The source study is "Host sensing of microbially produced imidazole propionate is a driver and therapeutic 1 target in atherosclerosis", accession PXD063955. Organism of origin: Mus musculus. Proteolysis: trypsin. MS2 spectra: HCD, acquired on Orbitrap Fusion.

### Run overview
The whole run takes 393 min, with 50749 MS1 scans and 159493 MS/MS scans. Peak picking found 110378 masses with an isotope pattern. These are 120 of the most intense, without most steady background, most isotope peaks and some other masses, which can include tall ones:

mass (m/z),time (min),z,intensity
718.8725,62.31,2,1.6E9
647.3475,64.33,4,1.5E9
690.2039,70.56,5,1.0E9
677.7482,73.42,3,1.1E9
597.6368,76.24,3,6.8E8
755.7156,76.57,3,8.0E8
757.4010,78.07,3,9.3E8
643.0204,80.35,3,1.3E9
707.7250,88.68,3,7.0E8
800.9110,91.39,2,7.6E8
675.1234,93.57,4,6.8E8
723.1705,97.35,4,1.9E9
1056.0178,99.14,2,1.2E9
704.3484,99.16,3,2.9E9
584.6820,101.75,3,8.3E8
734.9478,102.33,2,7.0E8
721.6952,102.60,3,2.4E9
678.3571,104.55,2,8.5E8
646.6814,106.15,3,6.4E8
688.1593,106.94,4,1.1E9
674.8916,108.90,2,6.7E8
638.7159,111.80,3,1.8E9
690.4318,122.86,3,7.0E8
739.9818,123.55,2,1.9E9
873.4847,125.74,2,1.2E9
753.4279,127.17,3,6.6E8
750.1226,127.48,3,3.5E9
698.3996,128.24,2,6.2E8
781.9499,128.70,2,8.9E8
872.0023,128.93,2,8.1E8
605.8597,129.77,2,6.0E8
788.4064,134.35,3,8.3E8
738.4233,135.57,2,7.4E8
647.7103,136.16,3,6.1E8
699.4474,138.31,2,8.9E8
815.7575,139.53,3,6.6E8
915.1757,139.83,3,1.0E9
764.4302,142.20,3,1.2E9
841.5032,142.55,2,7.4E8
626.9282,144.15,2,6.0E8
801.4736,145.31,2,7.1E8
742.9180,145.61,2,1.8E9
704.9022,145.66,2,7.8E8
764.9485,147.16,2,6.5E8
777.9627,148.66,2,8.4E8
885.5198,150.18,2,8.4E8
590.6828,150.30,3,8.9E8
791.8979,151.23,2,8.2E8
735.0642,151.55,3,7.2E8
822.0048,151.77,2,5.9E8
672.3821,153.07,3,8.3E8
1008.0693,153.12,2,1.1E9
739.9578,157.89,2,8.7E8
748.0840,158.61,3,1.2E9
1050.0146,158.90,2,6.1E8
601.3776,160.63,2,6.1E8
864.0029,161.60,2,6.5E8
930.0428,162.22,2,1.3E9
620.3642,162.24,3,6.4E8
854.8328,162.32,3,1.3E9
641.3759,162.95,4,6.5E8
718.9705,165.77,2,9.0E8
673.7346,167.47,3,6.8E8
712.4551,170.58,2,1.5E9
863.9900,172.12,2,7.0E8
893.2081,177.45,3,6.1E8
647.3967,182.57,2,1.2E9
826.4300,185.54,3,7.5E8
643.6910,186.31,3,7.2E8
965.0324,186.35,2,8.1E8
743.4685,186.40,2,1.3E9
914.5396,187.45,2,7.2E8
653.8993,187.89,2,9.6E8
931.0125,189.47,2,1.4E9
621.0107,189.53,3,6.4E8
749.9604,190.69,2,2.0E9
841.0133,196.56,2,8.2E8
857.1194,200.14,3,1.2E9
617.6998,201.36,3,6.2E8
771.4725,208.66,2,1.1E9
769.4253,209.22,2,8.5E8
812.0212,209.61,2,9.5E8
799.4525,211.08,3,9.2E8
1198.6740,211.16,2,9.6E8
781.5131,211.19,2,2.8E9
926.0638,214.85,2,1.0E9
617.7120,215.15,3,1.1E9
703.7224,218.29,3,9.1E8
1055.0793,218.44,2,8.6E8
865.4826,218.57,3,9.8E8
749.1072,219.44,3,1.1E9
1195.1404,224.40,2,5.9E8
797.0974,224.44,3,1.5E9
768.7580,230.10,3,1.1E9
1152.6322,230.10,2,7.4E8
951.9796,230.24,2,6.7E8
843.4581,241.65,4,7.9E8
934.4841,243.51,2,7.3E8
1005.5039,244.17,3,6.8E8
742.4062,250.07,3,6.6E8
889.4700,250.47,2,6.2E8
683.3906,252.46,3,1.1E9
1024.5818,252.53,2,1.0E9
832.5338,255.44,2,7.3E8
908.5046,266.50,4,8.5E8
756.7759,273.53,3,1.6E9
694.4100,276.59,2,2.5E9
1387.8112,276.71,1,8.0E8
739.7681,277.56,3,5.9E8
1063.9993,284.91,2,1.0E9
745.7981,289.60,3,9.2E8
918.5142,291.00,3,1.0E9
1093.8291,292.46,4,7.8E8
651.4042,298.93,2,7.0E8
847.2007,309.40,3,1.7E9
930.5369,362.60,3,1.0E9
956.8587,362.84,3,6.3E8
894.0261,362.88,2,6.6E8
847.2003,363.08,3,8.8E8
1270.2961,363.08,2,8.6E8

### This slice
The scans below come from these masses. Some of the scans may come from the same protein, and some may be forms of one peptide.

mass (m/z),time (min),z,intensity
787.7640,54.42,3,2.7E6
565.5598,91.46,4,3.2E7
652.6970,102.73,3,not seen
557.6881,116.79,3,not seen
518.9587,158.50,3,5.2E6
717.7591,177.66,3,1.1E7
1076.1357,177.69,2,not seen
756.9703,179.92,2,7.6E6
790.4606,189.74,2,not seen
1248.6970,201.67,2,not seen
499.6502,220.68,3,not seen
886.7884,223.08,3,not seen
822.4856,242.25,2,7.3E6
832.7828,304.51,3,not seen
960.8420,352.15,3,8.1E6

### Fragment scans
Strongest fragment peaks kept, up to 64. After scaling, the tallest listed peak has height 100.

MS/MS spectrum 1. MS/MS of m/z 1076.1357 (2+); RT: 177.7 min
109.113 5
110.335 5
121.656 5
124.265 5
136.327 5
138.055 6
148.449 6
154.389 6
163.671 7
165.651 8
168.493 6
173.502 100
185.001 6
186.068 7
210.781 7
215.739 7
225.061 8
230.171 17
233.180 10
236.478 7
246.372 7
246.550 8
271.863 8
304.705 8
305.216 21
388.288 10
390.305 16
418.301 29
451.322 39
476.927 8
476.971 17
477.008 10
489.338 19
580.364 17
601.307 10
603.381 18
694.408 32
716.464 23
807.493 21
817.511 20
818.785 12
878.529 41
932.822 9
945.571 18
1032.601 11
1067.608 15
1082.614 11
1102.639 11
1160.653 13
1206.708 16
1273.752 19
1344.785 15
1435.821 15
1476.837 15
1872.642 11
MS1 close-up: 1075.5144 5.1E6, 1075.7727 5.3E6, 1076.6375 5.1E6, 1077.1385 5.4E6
Matched peaks:
m/z 451.322: y1
m/z 580.364: y2
m/z 694.408: y3
m/z 807.493: y4
m/z 878.529: y5
m/z 1206.708: y8
m/z 1435.821: y10
m/z 418.301: b1
m/z 489.338: b2
m/z 603.381: b3
m/z 716.464: b4
m/z 817.511: b5
m/z 945.571: b6
m/z 1032.601: b7
m/z 1160.653: b8
m/z 1273.752: b9
m/z 1344.785: b10
m/z 1102.639: y7-17
m/z 390.305: a1
m/z 305.216: cleaved tag
Top hit: [+304.2071]-LANLTQSQIALNEK[+304.2071] - 0.99
Source protein: Eukaryotic translation initiation factor 3 subunit F (Eif3f, Q9DCH4)

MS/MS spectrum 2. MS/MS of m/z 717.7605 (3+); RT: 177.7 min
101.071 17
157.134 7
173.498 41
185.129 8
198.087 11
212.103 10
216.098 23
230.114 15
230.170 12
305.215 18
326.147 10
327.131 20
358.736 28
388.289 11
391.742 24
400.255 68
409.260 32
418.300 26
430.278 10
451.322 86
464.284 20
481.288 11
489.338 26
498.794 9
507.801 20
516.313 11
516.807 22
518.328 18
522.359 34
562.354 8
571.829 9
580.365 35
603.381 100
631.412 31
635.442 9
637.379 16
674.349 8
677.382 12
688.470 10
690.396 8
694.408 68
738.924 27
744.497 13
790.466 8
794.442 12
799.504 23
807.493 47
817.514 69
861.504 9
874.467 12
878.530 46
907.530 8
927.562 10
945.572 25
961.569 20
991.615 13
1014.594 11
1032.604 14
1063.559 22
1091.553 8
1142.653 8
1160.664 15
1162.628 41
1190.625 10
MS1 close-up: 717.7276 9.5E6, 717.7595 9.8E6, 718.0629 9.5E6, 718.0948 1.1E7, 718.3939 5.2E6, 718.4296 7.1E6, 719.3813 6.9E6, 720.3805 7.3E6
The same neutral mass as scan 1, at another charge and at about the same time. Shared peaks include scan 1's b6, b7, b8, y1, y2, y3, y4 and y5.
Matched peaks:
m/z 451.322: y1
m/z 580.365: y2
m/z 694.408: y3
m/z 807.493: y4
m/z 878.530: y5
m/z 991.615: y6
m/z 418.300: b1
m/z 489.338: b2
m/z 603.381: b3
m/z 817.514: b5
m/z 945.572: b6
m/z 1032.604: b7
m/z 1160.664: b8
m/z 562.354: y2-18
m/z 677.382: y3-17
m/z 790.466: y4-17
m/z 861.504: y5-17
m/z 799.504: b5-18
m/z 927.562: b6-18
m/z 1014.594: b7-18
m/z 1142.653: b8-18
m/z 157.134: int IA-28
m/z 185.129: int IA
m/z 198.087: int QS-18
m/z 212.103: int TQ-18
m/z 216.098: int QS
m/z 230.114: int TQ
m/z 101.071: imm(Q)
m/z 305.215: cleaved tag
Top hit: [+304.2071]-LANLTQSQIALNEK[+304.2071] - 0.99
Source protein: Eukaryotic translation initiation factor 3 subunit F (Eif3f, Q9DCH4)

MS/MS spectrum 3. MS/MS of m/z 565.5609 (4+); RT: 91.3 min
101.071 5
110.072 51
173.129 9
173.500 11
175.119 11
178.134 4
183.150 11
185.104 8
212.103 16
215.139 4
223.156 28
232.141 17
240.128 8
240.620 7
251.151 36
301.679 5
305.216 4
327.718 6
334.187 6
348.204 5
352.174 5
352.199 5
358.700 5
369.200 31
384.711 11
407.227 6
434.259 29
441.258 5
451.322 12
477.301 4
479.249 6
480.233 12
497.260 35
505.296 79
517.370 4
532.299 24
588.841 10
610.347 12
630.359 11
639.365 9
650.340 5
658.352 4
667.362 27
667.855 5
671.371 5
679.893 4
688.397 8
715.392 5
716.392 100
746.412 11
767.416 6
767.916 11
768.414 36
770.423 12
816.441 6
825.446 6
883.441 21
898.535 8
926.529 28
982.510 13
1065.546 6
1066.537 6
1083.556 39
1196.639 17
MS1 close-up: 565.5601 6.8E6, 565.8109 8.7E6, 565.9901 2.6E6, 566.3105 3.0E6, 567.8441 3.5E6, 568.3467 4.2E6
Matched peaks:
m/z 175.119: y1
m/z 232.141: y2
m/z 369.200: y3
m/z 185.104: y3^2+
m/z 497.260: y4
m/z 610.347: y5
m/z 667.362: y6
m/z 334.187: y6^2+
m/z 768.414: y7
m/z 384.711: y7^2+
m/z 883.441: y8
m/z 982.510: y9
m/z 1083.556: y10
m/z 1196.639: y11
m/z 434.259: b1
m/z 505.296: b2
m/z 716.392: b4
m/z 926.529: b6
m/z 532.299: b7^2+
m/z 588.841: b8^2+
m/z 639.365: b9^2+
m/z 746.412: b11^2+
m/z 825.446: b13^2+
m/z 352.174: y3-17
m/z 479.249: y4-18
m/z 480.233: y4-17
m/z 240.620: y4-17^2+
m/z 650.340: y6-17
m/z 1065.546: y10-18
m/z 1066.537: y10-17
m/z 658.352: y12-18^2+
m/z 630.359: b9-18^2+
m/z 679.893: b10-18^2+
m/z 816.441: b13-18^2+
m/z 477.301: a2
m/z 688.397: a4
m/z 898.535: a6
m/z 212.103: int PN
m/z 215.139: int LT
m/z 223.156: int IH-28
m/z 251.151: int IH
m/z 348.204: int PIH
m/z 352.199: int HLT
m/z 101.071: imm(Q)
m/z 110.072: imm(H)
m/z 305.216: cleaved tag
Top hit: [+304.2071]-EAPNPIHLTVDTGLQHGR - 0.99
Source protein: Eukaryotic translation initiation factor 3 subunit F (Eif3f, Q9DCH4)

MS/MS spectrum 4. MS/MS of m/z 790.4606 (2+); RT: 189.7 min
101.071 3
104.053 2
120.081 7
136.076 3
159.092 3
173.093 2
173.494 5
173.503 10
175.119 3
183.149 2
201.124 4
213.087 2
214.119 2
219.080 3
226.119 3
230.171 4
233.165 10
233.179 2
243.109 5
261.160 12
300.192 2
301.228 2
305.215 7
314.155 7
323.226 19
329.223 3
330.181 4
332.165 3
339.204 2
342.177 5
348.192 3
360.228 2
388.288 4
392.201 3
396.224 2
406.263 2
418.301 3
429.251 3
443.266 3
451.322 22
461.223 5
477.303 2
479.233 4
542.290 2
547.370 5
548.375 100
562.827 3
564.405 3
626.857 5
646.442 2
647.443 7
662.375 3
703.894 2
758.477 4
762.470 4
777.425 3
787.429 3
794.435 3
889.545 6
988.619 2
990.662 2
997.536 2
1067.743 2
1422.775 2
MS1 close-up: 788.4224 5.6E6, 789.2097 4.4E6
Matched peaks:
m/z 451.322: y1
m/z 548.375: y2
m/z 647.443: y3
m/z 889.545: y5
m/z 988.619: y6
m/z 261.160: b2
m/z 392.201: b3
m/z 479.233: b4
m/z 758.477: y4-17
m/z 461.223: b4-18
m/z 233.165: a2
m/z 201.124: int SL
m/z 214.119: int VN
m/z 219.080: int MS
m/z 243.109: int NQ
m/z 300.192: int SLV
m/z 314.155: int LMS-18
m/z 332.165: int LMS
m/z 342.177: int VNQ
m/z 101.071: imm(Q)
m/z 104.053: imm(M)
m/z 120.081: imm(F)
m/z 305.215: cleaved tag
Top hit: FLMSLVNQVPK[+304.2071] - 0.99
Source protein: Eukaryotic translation initiation factor 3 subunit F (Eif3f, Q9DCH4)

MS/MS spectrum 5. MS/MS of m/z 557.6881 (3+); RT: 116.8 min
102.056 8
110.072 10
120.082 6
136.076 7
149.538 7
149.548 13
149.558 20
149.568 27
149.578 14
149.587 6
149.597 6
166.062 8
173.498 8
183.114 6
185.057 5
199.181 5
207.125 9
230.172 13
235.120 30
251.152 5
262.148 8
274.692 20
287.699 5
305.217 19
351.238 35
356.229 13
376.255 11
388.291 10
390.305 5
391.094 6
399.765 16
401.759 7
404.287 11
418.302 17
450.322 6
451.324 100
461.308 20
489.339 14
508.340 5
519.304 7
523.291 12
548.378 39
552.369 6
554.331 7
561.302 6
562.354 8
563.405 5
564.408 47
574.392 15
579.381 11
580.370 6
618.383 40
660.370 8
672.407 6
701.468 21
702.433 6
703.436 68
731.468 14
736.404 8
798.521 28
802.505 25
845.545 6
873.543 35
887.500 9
Matched peaks:
m/z 451.324: y1
m/z 564.408: y2
m/z 701.468: y3
m/z 351.238: y3^2+
m/z 798.521: y4
m/z 399.765: y4^2+
m/z 404.287: b1
m/z 461.308: b2
m/z 574.392: b3
m/z 703.436: b4
m/z 802.505: b5
m/z 873.543: b6
m/z 554.331: b8^2+
m/z 845.545: a6
m/z 207.125: int PH-28
m/z 235.120: int PH
m/z 251.152: int HL
m/z 102.056: imm(E)
m/z 110.072: imm(H)
m/z 305.217: cleaved tag
Top hit: [+304.2071]-VGIEVAPHLK[+304.2071] - 0.99
Source protein: VPS35 endosomal protein-sorting factor-like (Vps35l, Q8BWQ6)

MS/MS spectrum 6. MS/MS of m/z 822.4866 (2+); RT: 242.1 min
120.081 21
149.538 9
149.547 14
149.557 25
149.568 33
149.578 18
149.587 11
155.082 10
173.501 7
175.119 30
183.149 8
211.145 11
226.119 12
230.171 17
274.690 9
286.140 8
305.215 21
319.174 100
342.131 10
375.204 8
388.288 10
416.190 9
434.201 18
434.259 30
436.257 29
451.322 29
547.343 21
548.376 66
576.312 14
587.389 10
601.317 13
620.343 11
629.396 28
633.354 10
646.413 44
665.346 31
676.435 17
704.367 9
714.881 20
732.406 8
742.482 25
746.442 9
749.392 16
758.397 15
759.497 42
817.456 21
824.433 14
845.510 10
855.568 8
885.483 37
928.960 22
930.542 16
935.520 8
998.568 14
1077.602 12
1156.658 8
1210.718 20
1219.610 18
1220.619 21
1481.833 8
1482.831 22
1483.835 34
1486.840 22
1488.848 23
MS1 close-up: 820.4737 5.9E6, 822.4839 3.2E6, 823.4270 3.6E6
Matched peaks:
m/z 175.119: y1
m/z 319.174: y3
m/z 434.201: y4
m/z 885.483: y8
m/z 998.568: y9
m/z 1210.718: y11
m/z 434.259: b1
m/z 547.343: b2
m/z 646.413: b3
m/z 759.497: b4
m/z 416.190: y4-18
m/z 305.215: cleaved tag
Top hit: [+304.2071]-ELVIPLIQN[+0.9840]GSR - 0.98
Source protein: G-patch domain and KOW motifs-containing protein (Gpkow, Q56A08)

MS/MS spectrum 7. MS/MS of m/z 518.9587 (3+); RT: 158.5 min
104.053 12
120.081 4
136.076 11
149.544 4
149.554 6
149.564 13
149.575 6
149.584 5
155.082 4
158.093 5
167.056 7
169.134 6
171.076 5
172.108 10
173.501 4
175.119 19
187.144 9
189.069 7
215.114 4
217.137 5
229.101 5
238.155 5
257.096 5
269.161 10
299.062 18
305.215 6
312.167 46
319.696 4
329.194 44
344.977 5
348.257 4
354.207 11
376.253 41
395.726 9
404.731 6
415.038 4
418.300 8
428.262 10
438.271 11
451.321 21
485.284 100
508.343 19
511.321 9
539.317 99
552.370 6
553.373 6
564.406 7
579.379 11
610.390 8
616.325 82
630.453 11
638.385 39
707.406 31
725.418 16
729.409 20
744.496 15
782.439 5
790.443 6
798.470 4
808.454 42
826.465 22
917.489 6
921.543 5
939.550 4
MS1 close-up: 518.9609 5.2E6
Matched peaks:
m/z 175.119: y1
m/z 329.194: y3
m/z 428.262: y4
m/z 485.284: y5
m/z 616.325: y6
m/z 729.409: y7
m/z 917.489: y9
m/z 376.253: b1
m/z 539.317: b2
m/z 638.385: b3
m/z 725.418: b4
m/z 826.465: b5
m/z 939.550: b6
m/z 158.093: y1-17
m/z 215.114: y2-17
m/z 312.167: y3-17
m/z 707.406: b4-18
m/z 808.454: b5-18
m/z 921.543: b6-18
m/z 348.257: a1
m/z 511.321: a2
m/z 610.390: a3
m/z 798.470: a5
m/z 155.082: int PG
m/z 189.069: int MG
m/z 104.053: imm(M)
m/z 136.076: imm(Y)
m/z 305.215: cleaved tag
Top hit: [+304.2071]-AYVSTLMGVPGR - 0.99
Source protein: Eukaryotic translation initiation factor 3 subunit F (Eif3f, Q9DCH4)

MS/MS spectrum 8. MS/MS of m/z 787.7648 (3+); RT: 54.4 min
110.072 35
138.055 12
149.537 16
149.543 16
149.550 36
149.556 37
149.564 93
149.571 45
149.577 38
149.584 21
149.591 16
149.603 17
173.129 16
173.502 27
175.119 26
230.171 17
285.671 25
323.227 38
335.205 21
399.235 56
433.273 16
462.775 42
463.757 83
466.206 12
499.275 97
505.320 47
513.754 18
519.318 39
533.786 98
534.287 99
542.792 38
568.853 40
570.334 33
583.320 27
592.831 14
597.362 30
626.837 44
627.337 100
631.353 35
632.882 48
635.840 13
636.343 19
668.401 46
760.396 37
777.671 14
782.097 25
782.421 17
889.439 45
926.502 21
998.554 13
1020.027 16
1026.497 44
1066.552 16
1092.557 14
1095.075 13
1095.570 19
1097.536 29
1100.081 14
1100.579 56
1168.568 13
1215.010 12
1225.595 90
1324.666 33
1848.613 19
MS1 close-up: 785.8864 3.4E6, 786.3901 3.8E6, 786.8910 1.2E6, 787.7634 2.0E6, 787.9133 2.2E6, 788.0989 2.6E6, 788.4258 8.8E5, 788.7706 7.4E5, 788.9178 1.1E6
Matched peaks:
m/z 175.119: y1
m/z 1026.497: y9
m/z 513.754: y9^2+
m/z 1097.536: y10
m/z 1324.666: y12
m/z 462.775: b8^2+
m/z 519.318: b9^2+
m/z 632.882: b11^2+
m/z 668.401: b12^2+
m/z 782.097: precursor-17^3+
m/z 110.072: imm(H)
Top hit: HLLFRSLGLNLALADPPENDR - 0.45
Source protein: VPS35 endosomal protein-sorting factor-like (Vps35l, Q8BWQ6), if the peptide is right

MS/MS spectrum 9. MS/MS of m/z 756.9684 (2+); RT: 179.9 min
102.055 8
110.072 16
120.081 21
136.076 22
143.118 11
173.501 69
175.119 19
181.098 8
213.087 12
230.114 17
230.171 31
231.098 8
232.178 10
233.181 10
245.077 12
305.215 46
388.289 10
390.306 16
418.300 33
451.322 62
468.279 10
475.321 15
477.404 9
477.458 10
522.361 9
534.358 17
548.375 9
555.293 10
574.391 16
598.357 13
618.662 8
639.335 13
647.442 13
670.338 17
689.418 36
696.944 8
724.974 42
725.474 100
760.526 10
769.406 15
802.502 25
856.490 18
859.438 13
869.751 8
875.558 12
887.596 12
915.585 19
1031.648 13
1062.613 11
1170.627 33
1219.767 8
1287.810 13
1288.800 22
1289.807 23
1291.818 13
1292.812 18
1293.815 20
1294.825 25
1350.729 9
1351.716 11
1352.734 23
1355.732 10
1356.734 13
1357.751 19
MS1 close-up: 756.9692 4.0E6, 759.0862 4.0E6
Matched peaks:
m/z 451.322: y1
m/z 598.357: y2
m/z 418.300: b1
m/z 475.321: b2
m/z 574.391: b3
m/z 689.418: b4
m/z 802.502: b5
m/z 915.585: b6
m/z 1062.613: b7
m/z 534.358: y2-64
m/z 647.442: y3-64
m/z 760.526: y4-64
m/z 875.558: y5-64
m/z 1031.648: y7-64
m/z 390.306: a1
m/z 887.596: a6
m/z 724.974: precursor-64^2+
m/z 305.215: cleaved tag
Top hit: [+304.2071]-IGVDLIM[+15.9949]K[+304.2071] - 0.99
Source protein: Eukaryotic translation initiation factor 3 subunit F (Eif3f, Q9DCH4)

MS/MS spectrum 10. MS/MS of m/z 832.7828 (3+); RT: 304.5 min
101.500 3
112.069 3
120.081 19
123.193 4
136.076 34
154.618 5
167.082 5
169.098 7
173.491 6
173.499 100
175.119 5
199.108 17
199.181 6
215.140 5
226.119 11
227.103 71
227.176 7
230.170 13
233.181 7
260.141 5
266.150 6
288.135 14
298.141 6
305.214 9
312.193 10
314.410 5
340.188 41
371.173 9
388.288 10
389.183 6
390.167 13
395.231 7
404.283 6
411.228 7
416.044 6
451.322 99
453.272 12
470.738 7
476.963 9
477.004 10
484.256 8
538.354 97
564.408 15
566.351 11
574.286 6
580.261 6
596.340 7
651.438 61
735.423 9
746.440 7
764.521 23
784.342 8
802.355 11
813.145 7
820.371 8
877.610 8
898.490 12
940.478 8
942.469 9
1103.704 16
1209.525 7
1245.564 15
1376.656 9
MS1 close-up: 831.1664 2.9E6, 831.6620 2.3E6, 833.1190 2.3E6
Matched peaks:
m/z 451.322: y1
m/z 538.354: y2
m/z 651.438: y3
m/z 764.521: y4
m/z 877.610: y5
m/z 1103.704: y7
m/z 288.135: b2
m/z 389.183: b3
m/z 820.371: b7
m/z 1209.525: b10
m/z 371.173: b3-18
m/z 484.256: b4-18
m/z 802.355: b7-18
m/z 260.141: a2
m/z 169.098: int AP
m/z 199.108: int TP
m/z 199.181: int II-28
m/z 215.140: int TL
m/z 227.103: int PE
m/z 227.176: int II
m/z 298.141: int APE
m/z 340.188: int PEI
m/z 390.167: int PEY
m/z 411.228: int LAPE
m/z 453.272: int PEII
m/z 574.286: int PEYLA
m/z 136.076: imm(Y)
m/z 305.214: cleaved tag
Top hit: TWTLC[+57.0215]GTPEYLAPEIILSK[+304.2071] - 0.99
Source protein: cAMP-dependent protein kinase catalytic subunit alpha (Prkaca, P05132) (or a close relative)

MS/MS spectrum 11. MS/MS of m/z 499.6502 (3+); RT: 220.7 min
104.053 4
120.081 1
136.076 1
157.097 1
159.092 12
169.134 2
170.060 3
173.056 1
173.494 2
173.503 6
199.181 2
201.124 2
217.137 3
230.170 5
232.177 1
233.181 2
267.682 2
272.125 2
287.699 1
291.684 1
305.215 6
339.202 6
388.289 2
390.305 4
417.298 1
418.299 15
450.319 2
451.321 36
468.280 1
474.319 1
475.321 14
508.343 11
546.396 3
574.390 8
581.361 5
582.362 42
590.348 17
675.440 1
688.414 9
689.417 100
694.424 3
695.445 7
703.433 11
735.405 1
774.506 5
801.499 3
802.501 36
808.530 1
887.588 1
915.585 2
Against scan 9, this peptide measures about 15.99 Da lighter. Shared peaks include that scan's b1, b2, b3, b4, b5, b6 and y1. Shifted by that mass: scan 9's y2 to 582.362.
Matched peaks:
m/z 451.321: y1
m/z 582.362: y2
m/z 291.684: y2^2+
m/z 695.445: y3
m/z 808.530: y4
m/z 418.299: b1
m/z 475.321: b2
m/z 574.390: b3
m/z 689.417: b4
m/z 802.501: b5
m/z 915.585: b6
m/z 390.305: a1
m/z 546.396: a3
m/z 774.506: a5
m/z 887.588: a6
m/z 157.097: int GV
m/z 272.125: int GVD
m/z 104.053: imm(M)
m/z 305.215: cleaved tag
Top hit: [+304.2071]-IGVDLIMK[+304.2071] - 0.99
Source protein: Eukaryotic translation initiation factor 3 subunit F (Eif3f, Q9DCH4)

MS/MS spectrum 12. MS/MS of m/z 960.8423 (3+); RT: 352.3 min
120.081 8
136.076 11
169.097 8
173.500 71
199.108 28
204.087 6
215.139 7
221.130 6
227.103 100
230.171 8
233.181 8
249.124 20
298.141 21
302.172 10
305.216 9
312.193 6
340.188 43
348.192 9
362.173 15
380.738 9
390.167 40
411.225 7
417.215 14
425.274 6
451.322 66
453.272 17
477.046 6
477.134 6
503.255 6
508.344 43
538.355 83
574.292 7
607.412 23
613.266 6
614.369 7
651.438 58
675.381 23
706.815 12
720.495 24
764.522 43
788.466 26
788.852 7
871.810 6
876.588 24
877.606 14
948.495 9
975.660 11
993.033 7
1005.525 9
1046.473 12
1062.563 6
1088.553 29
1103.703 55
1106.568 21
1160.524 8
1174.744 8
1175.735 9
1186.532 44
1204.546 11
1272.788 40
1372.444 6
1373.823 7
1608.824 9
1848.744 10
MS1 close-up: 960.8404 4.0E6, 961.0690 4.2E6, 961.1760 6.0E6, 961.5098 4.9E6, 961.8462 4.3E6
Compared with scan 10, this peptide measures about 384.18 Da heavier. The peaks in common include scan 10's y1, y2, y3, y4, y5 and y7. Shifted by that mass: that scan's b7 to 1204.546.
Matched peaks:
m/z 451.322: y1
m/z 538.355: y2
m/z 651.438: y3
m/z 764.522: y4
m/z 877.606: y5
m/z 1103.703: y7
m/z 1174.744: y8
m/z 1046.473: b5
m/z 1204.546: b7
m/z 675.381: b3-98
m/z 788.466: b4-98
m/z 948.495: b5-98
m/z 1005.525: b6-98
m/z 1106.568: b7-98
m/z 1186.532: b7-18
m/z 1608.824: b11-98
m/z 298.141: int APE
m/z 340.188: int PEI
m/z 348.192: int YLA
m/z 390.167: int PEY
m/z 411.225: int LAPE
m/z 453.272: int PEII
m/z 503.255: int PEYL
m/z 574.292: int PEYLA
m/z 136.076: imm(Y)
m/z 305.216: cleaved tag
Top hit: [+304.2071]-TWT[+79.9663]LC[+57.0215]GTPEYLAPEIILSK[+304.2071] - 0.90; [+304.2071]-T[+79.9663]WTLC[+57.0215]GTPEYLAPEIILSK[+304.2071] - 0.10
The doubt is over which residue is modified.
Source protein: cAMP-dependent protein kinase catalytic subunit alpha (Prkaca, P05132) (or a close relative)

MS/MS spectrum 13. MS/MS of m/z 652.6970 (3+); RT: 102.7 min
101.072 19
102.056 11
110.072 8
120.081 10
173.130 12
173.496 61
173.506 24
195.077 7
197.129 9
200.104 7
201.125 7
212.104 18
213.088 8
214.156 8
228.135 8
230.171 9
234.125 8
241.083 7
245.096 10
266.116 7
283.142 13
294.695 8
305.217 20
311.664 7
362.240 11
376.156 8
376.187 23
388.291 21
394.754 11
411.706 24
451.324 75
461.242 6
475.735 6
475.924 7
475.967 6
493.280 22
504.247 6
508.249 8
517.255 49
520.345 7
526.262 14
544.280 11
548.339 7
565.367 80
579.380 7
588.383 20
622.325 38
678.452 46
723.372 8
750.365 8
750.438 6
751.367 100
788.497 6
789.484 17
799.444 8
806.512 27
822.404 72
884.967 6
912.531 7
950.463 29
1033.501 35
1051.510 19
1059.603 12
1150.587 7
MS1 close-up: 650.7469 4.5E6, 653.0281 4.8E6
Matched peaks:
m/z 451.324: y1
m/z 565.367: y2
m/z 678.452: y3
m/z 806.512: y4
m/z 362.240: b1
m/z 493.280: b2
m/z 622.325: b3
m/z 751.367: b4
m/z 822.404: b5
m/z 950.463: b6
m/z 1051.510: b7
m/z 1150.587: b8
m/z 548.339: y2-17
m/z 788.497: y4-18
m/z 789.484: y4-17
m/z 1033.501: b7-18
m/z 723.372: a4
m/z 173.130: int TV-28
m/z 200.104: int AQ
m/z 201.125: int TV
m/z 228.135: int VQ
m/z 101.072: imm(Q)
m/z 102.056: imm(E)
m/z 305.217: cleaved tag
Top hit: [+304.2071]-GMEEAQTVQLNK[+304.2071] - 0.99
Source protein: Vacuolar protein sorting-associated protein 37B (Vps37b, Q8R0J7)

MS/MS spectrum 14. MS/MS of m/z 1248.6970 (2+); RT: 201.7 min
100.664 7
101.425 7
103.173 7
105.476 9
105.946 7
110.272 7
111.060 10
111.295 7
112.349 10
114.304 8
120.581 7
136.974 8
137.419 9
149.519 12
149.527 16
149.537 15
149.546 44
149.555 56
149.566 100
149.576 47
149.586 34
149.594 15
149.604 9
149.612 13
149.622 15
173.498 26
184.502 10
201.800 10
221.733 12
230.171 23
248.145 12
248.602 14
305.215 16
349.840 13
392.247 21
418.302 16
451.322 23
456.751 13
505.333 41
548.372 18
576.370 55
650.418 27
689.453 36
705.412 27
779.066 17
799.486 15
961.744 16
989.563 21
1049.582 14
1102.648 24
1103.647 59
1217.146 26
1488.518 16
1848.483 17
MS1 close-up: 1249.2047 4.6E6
Matched peaks:
m/z 451.322: y1
m/z 650.418: y3
m/z 1103.647: y7
m/z 392.247: b1
m/z 505.333: b2
m/z 576.370: b3
m/z 705.412: b4
m/z 989.563: b7
m/z 1102.648: b8
m/z 548.372: a3
m/z 305.215: cleaved tag
Top hit: [+304.2071]-SLAEGNLLYQPQLDAQK[+304.2071] - 0.99
Source protein: Vacuolar protein sorting-associated protein 37B (Vps37b, Q8R0J7)

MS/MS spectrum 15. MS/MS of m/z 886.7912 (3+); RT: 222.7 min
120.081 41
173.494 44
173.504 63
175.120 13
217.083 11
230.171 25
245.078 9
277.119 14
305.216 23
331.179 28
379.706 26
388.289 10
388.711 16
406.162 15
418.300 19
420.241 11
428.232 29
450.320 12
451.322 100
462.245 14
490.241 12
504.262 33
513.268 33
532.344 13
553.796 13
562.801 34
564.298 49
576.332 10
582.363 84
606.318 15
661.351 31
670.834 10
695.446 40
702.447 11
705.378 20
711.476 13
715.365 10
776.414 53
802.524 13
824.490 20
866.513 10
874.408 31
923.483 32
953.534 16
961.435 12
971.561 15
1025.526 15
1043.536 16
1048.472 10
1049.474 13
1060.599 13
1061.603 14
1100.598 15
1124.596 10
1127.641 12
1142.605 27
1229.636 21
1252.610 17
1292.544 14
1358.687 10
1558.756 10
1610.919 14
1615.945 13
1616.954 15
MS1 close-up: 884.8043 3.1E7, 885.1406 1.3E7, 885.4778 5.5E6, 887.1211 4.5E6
Matched peaks:
m/z 451.322: y1
m/z 582.363: y2
m/z 695.446: y3
m/z 824.490: y4
m/z 953.534: y5
m/z 1100.598: y6
m/z 715.365: y9^2+
m/z 420.241: b1
m/z 564.298: b3
m/z 661.351: b4
m/z 1043.536: b8
m/z 1142.605: b9
m/z 1229.636: b10
m/z 1358.687: b11
m/z 1558.756: b13
m/z 606.318: y7-18^2+
m/z 1025.526: b8-18
m/z 1124.596: b9-18
m/z 406.162: int EFE
m/z 120.081: imm(F)
m/z 305.216: cleaved tag
Top hit: [+304.2071]-DSGPPPSTVSEAEFEEIMK[+304.2071] - 0.99
Source protein: Cleavage and polyadenylation specificity factor subunit 7 (Cpsf7, Q8BTV2)

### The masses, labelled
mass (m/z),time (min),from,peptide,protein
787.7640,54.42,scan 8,HLLFRSLGLNLALADPPENDR (only a guess),"Vps35l, if the peptide is right"
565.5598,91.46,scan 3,[+304.2071]-EAPNPIHLTVDTGLQHGR,Eif3f
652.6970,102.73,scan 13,[+304.2071]-GMEEAQTVQLNK[+304.2071],Vps37b
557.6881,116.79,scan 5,[+304.2071]-VGIEVAPHLK[+304.2071],Vps35l
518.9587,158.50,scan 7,[+304.2071]-AYVSTLMGVPGR,Eif3f
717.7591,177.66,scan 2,[+304.2071]-LANLTQSQIALNEK[+304.2071],Eif3f
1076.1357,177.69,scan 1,[+304.2071]-LANLTQSQIALNEK[+304.2071],Eif3f
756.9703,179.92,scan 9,[+304.2071]-IGVDLIM[+15.9949]K[+304.2071],Eif3f
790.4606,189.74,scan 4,FLMSLVNQVPK[+304.2071],Eif3f
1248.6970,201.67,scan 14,[+304.2071]-SLAEGNLLYQPQLDAQK[+304.2071],Vps37b
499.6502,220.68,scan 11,[+304.2071]-IGVDLIMK[+304.2071],Eif3f
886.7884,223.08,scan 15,[+304.2071]-DSGPPPSTVSEAEFEEIMK[+304.2071],Cpsf7
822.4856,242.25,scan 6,[+304.2071]-ELVIPLIQN[+0.9840]GSR,Gpkow
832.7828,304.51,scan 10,TWTLC[+57.0215]GTPEYLAPEIILSK[+304.2071],Prkaca (or a close relative)
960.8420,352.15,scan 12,[+304.2071]-TWT[+79.9663]LC[+57.0215]GTPEYLAPEIILSK[+304.2071] (site uncertain),Prkaca (or a close relative)

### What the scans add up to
- Scans 1, 2, 3, 4, 7, 9 and 11: 5 peptides of Eukaryotic translation initiation factor 3 subunit F (Eif3f, Q9DCH4). These scans cover residues 197-214, 219-230, 251-258, 311-321 and 344-357 of its 361 residues.
- Scans 13 and 14: 2 peptides of Vacuolar protein sorting-associated protein 37B (Vps37b, Q8R0J7). These scans cover residues 34-45 and 54-70 of its 285 residues.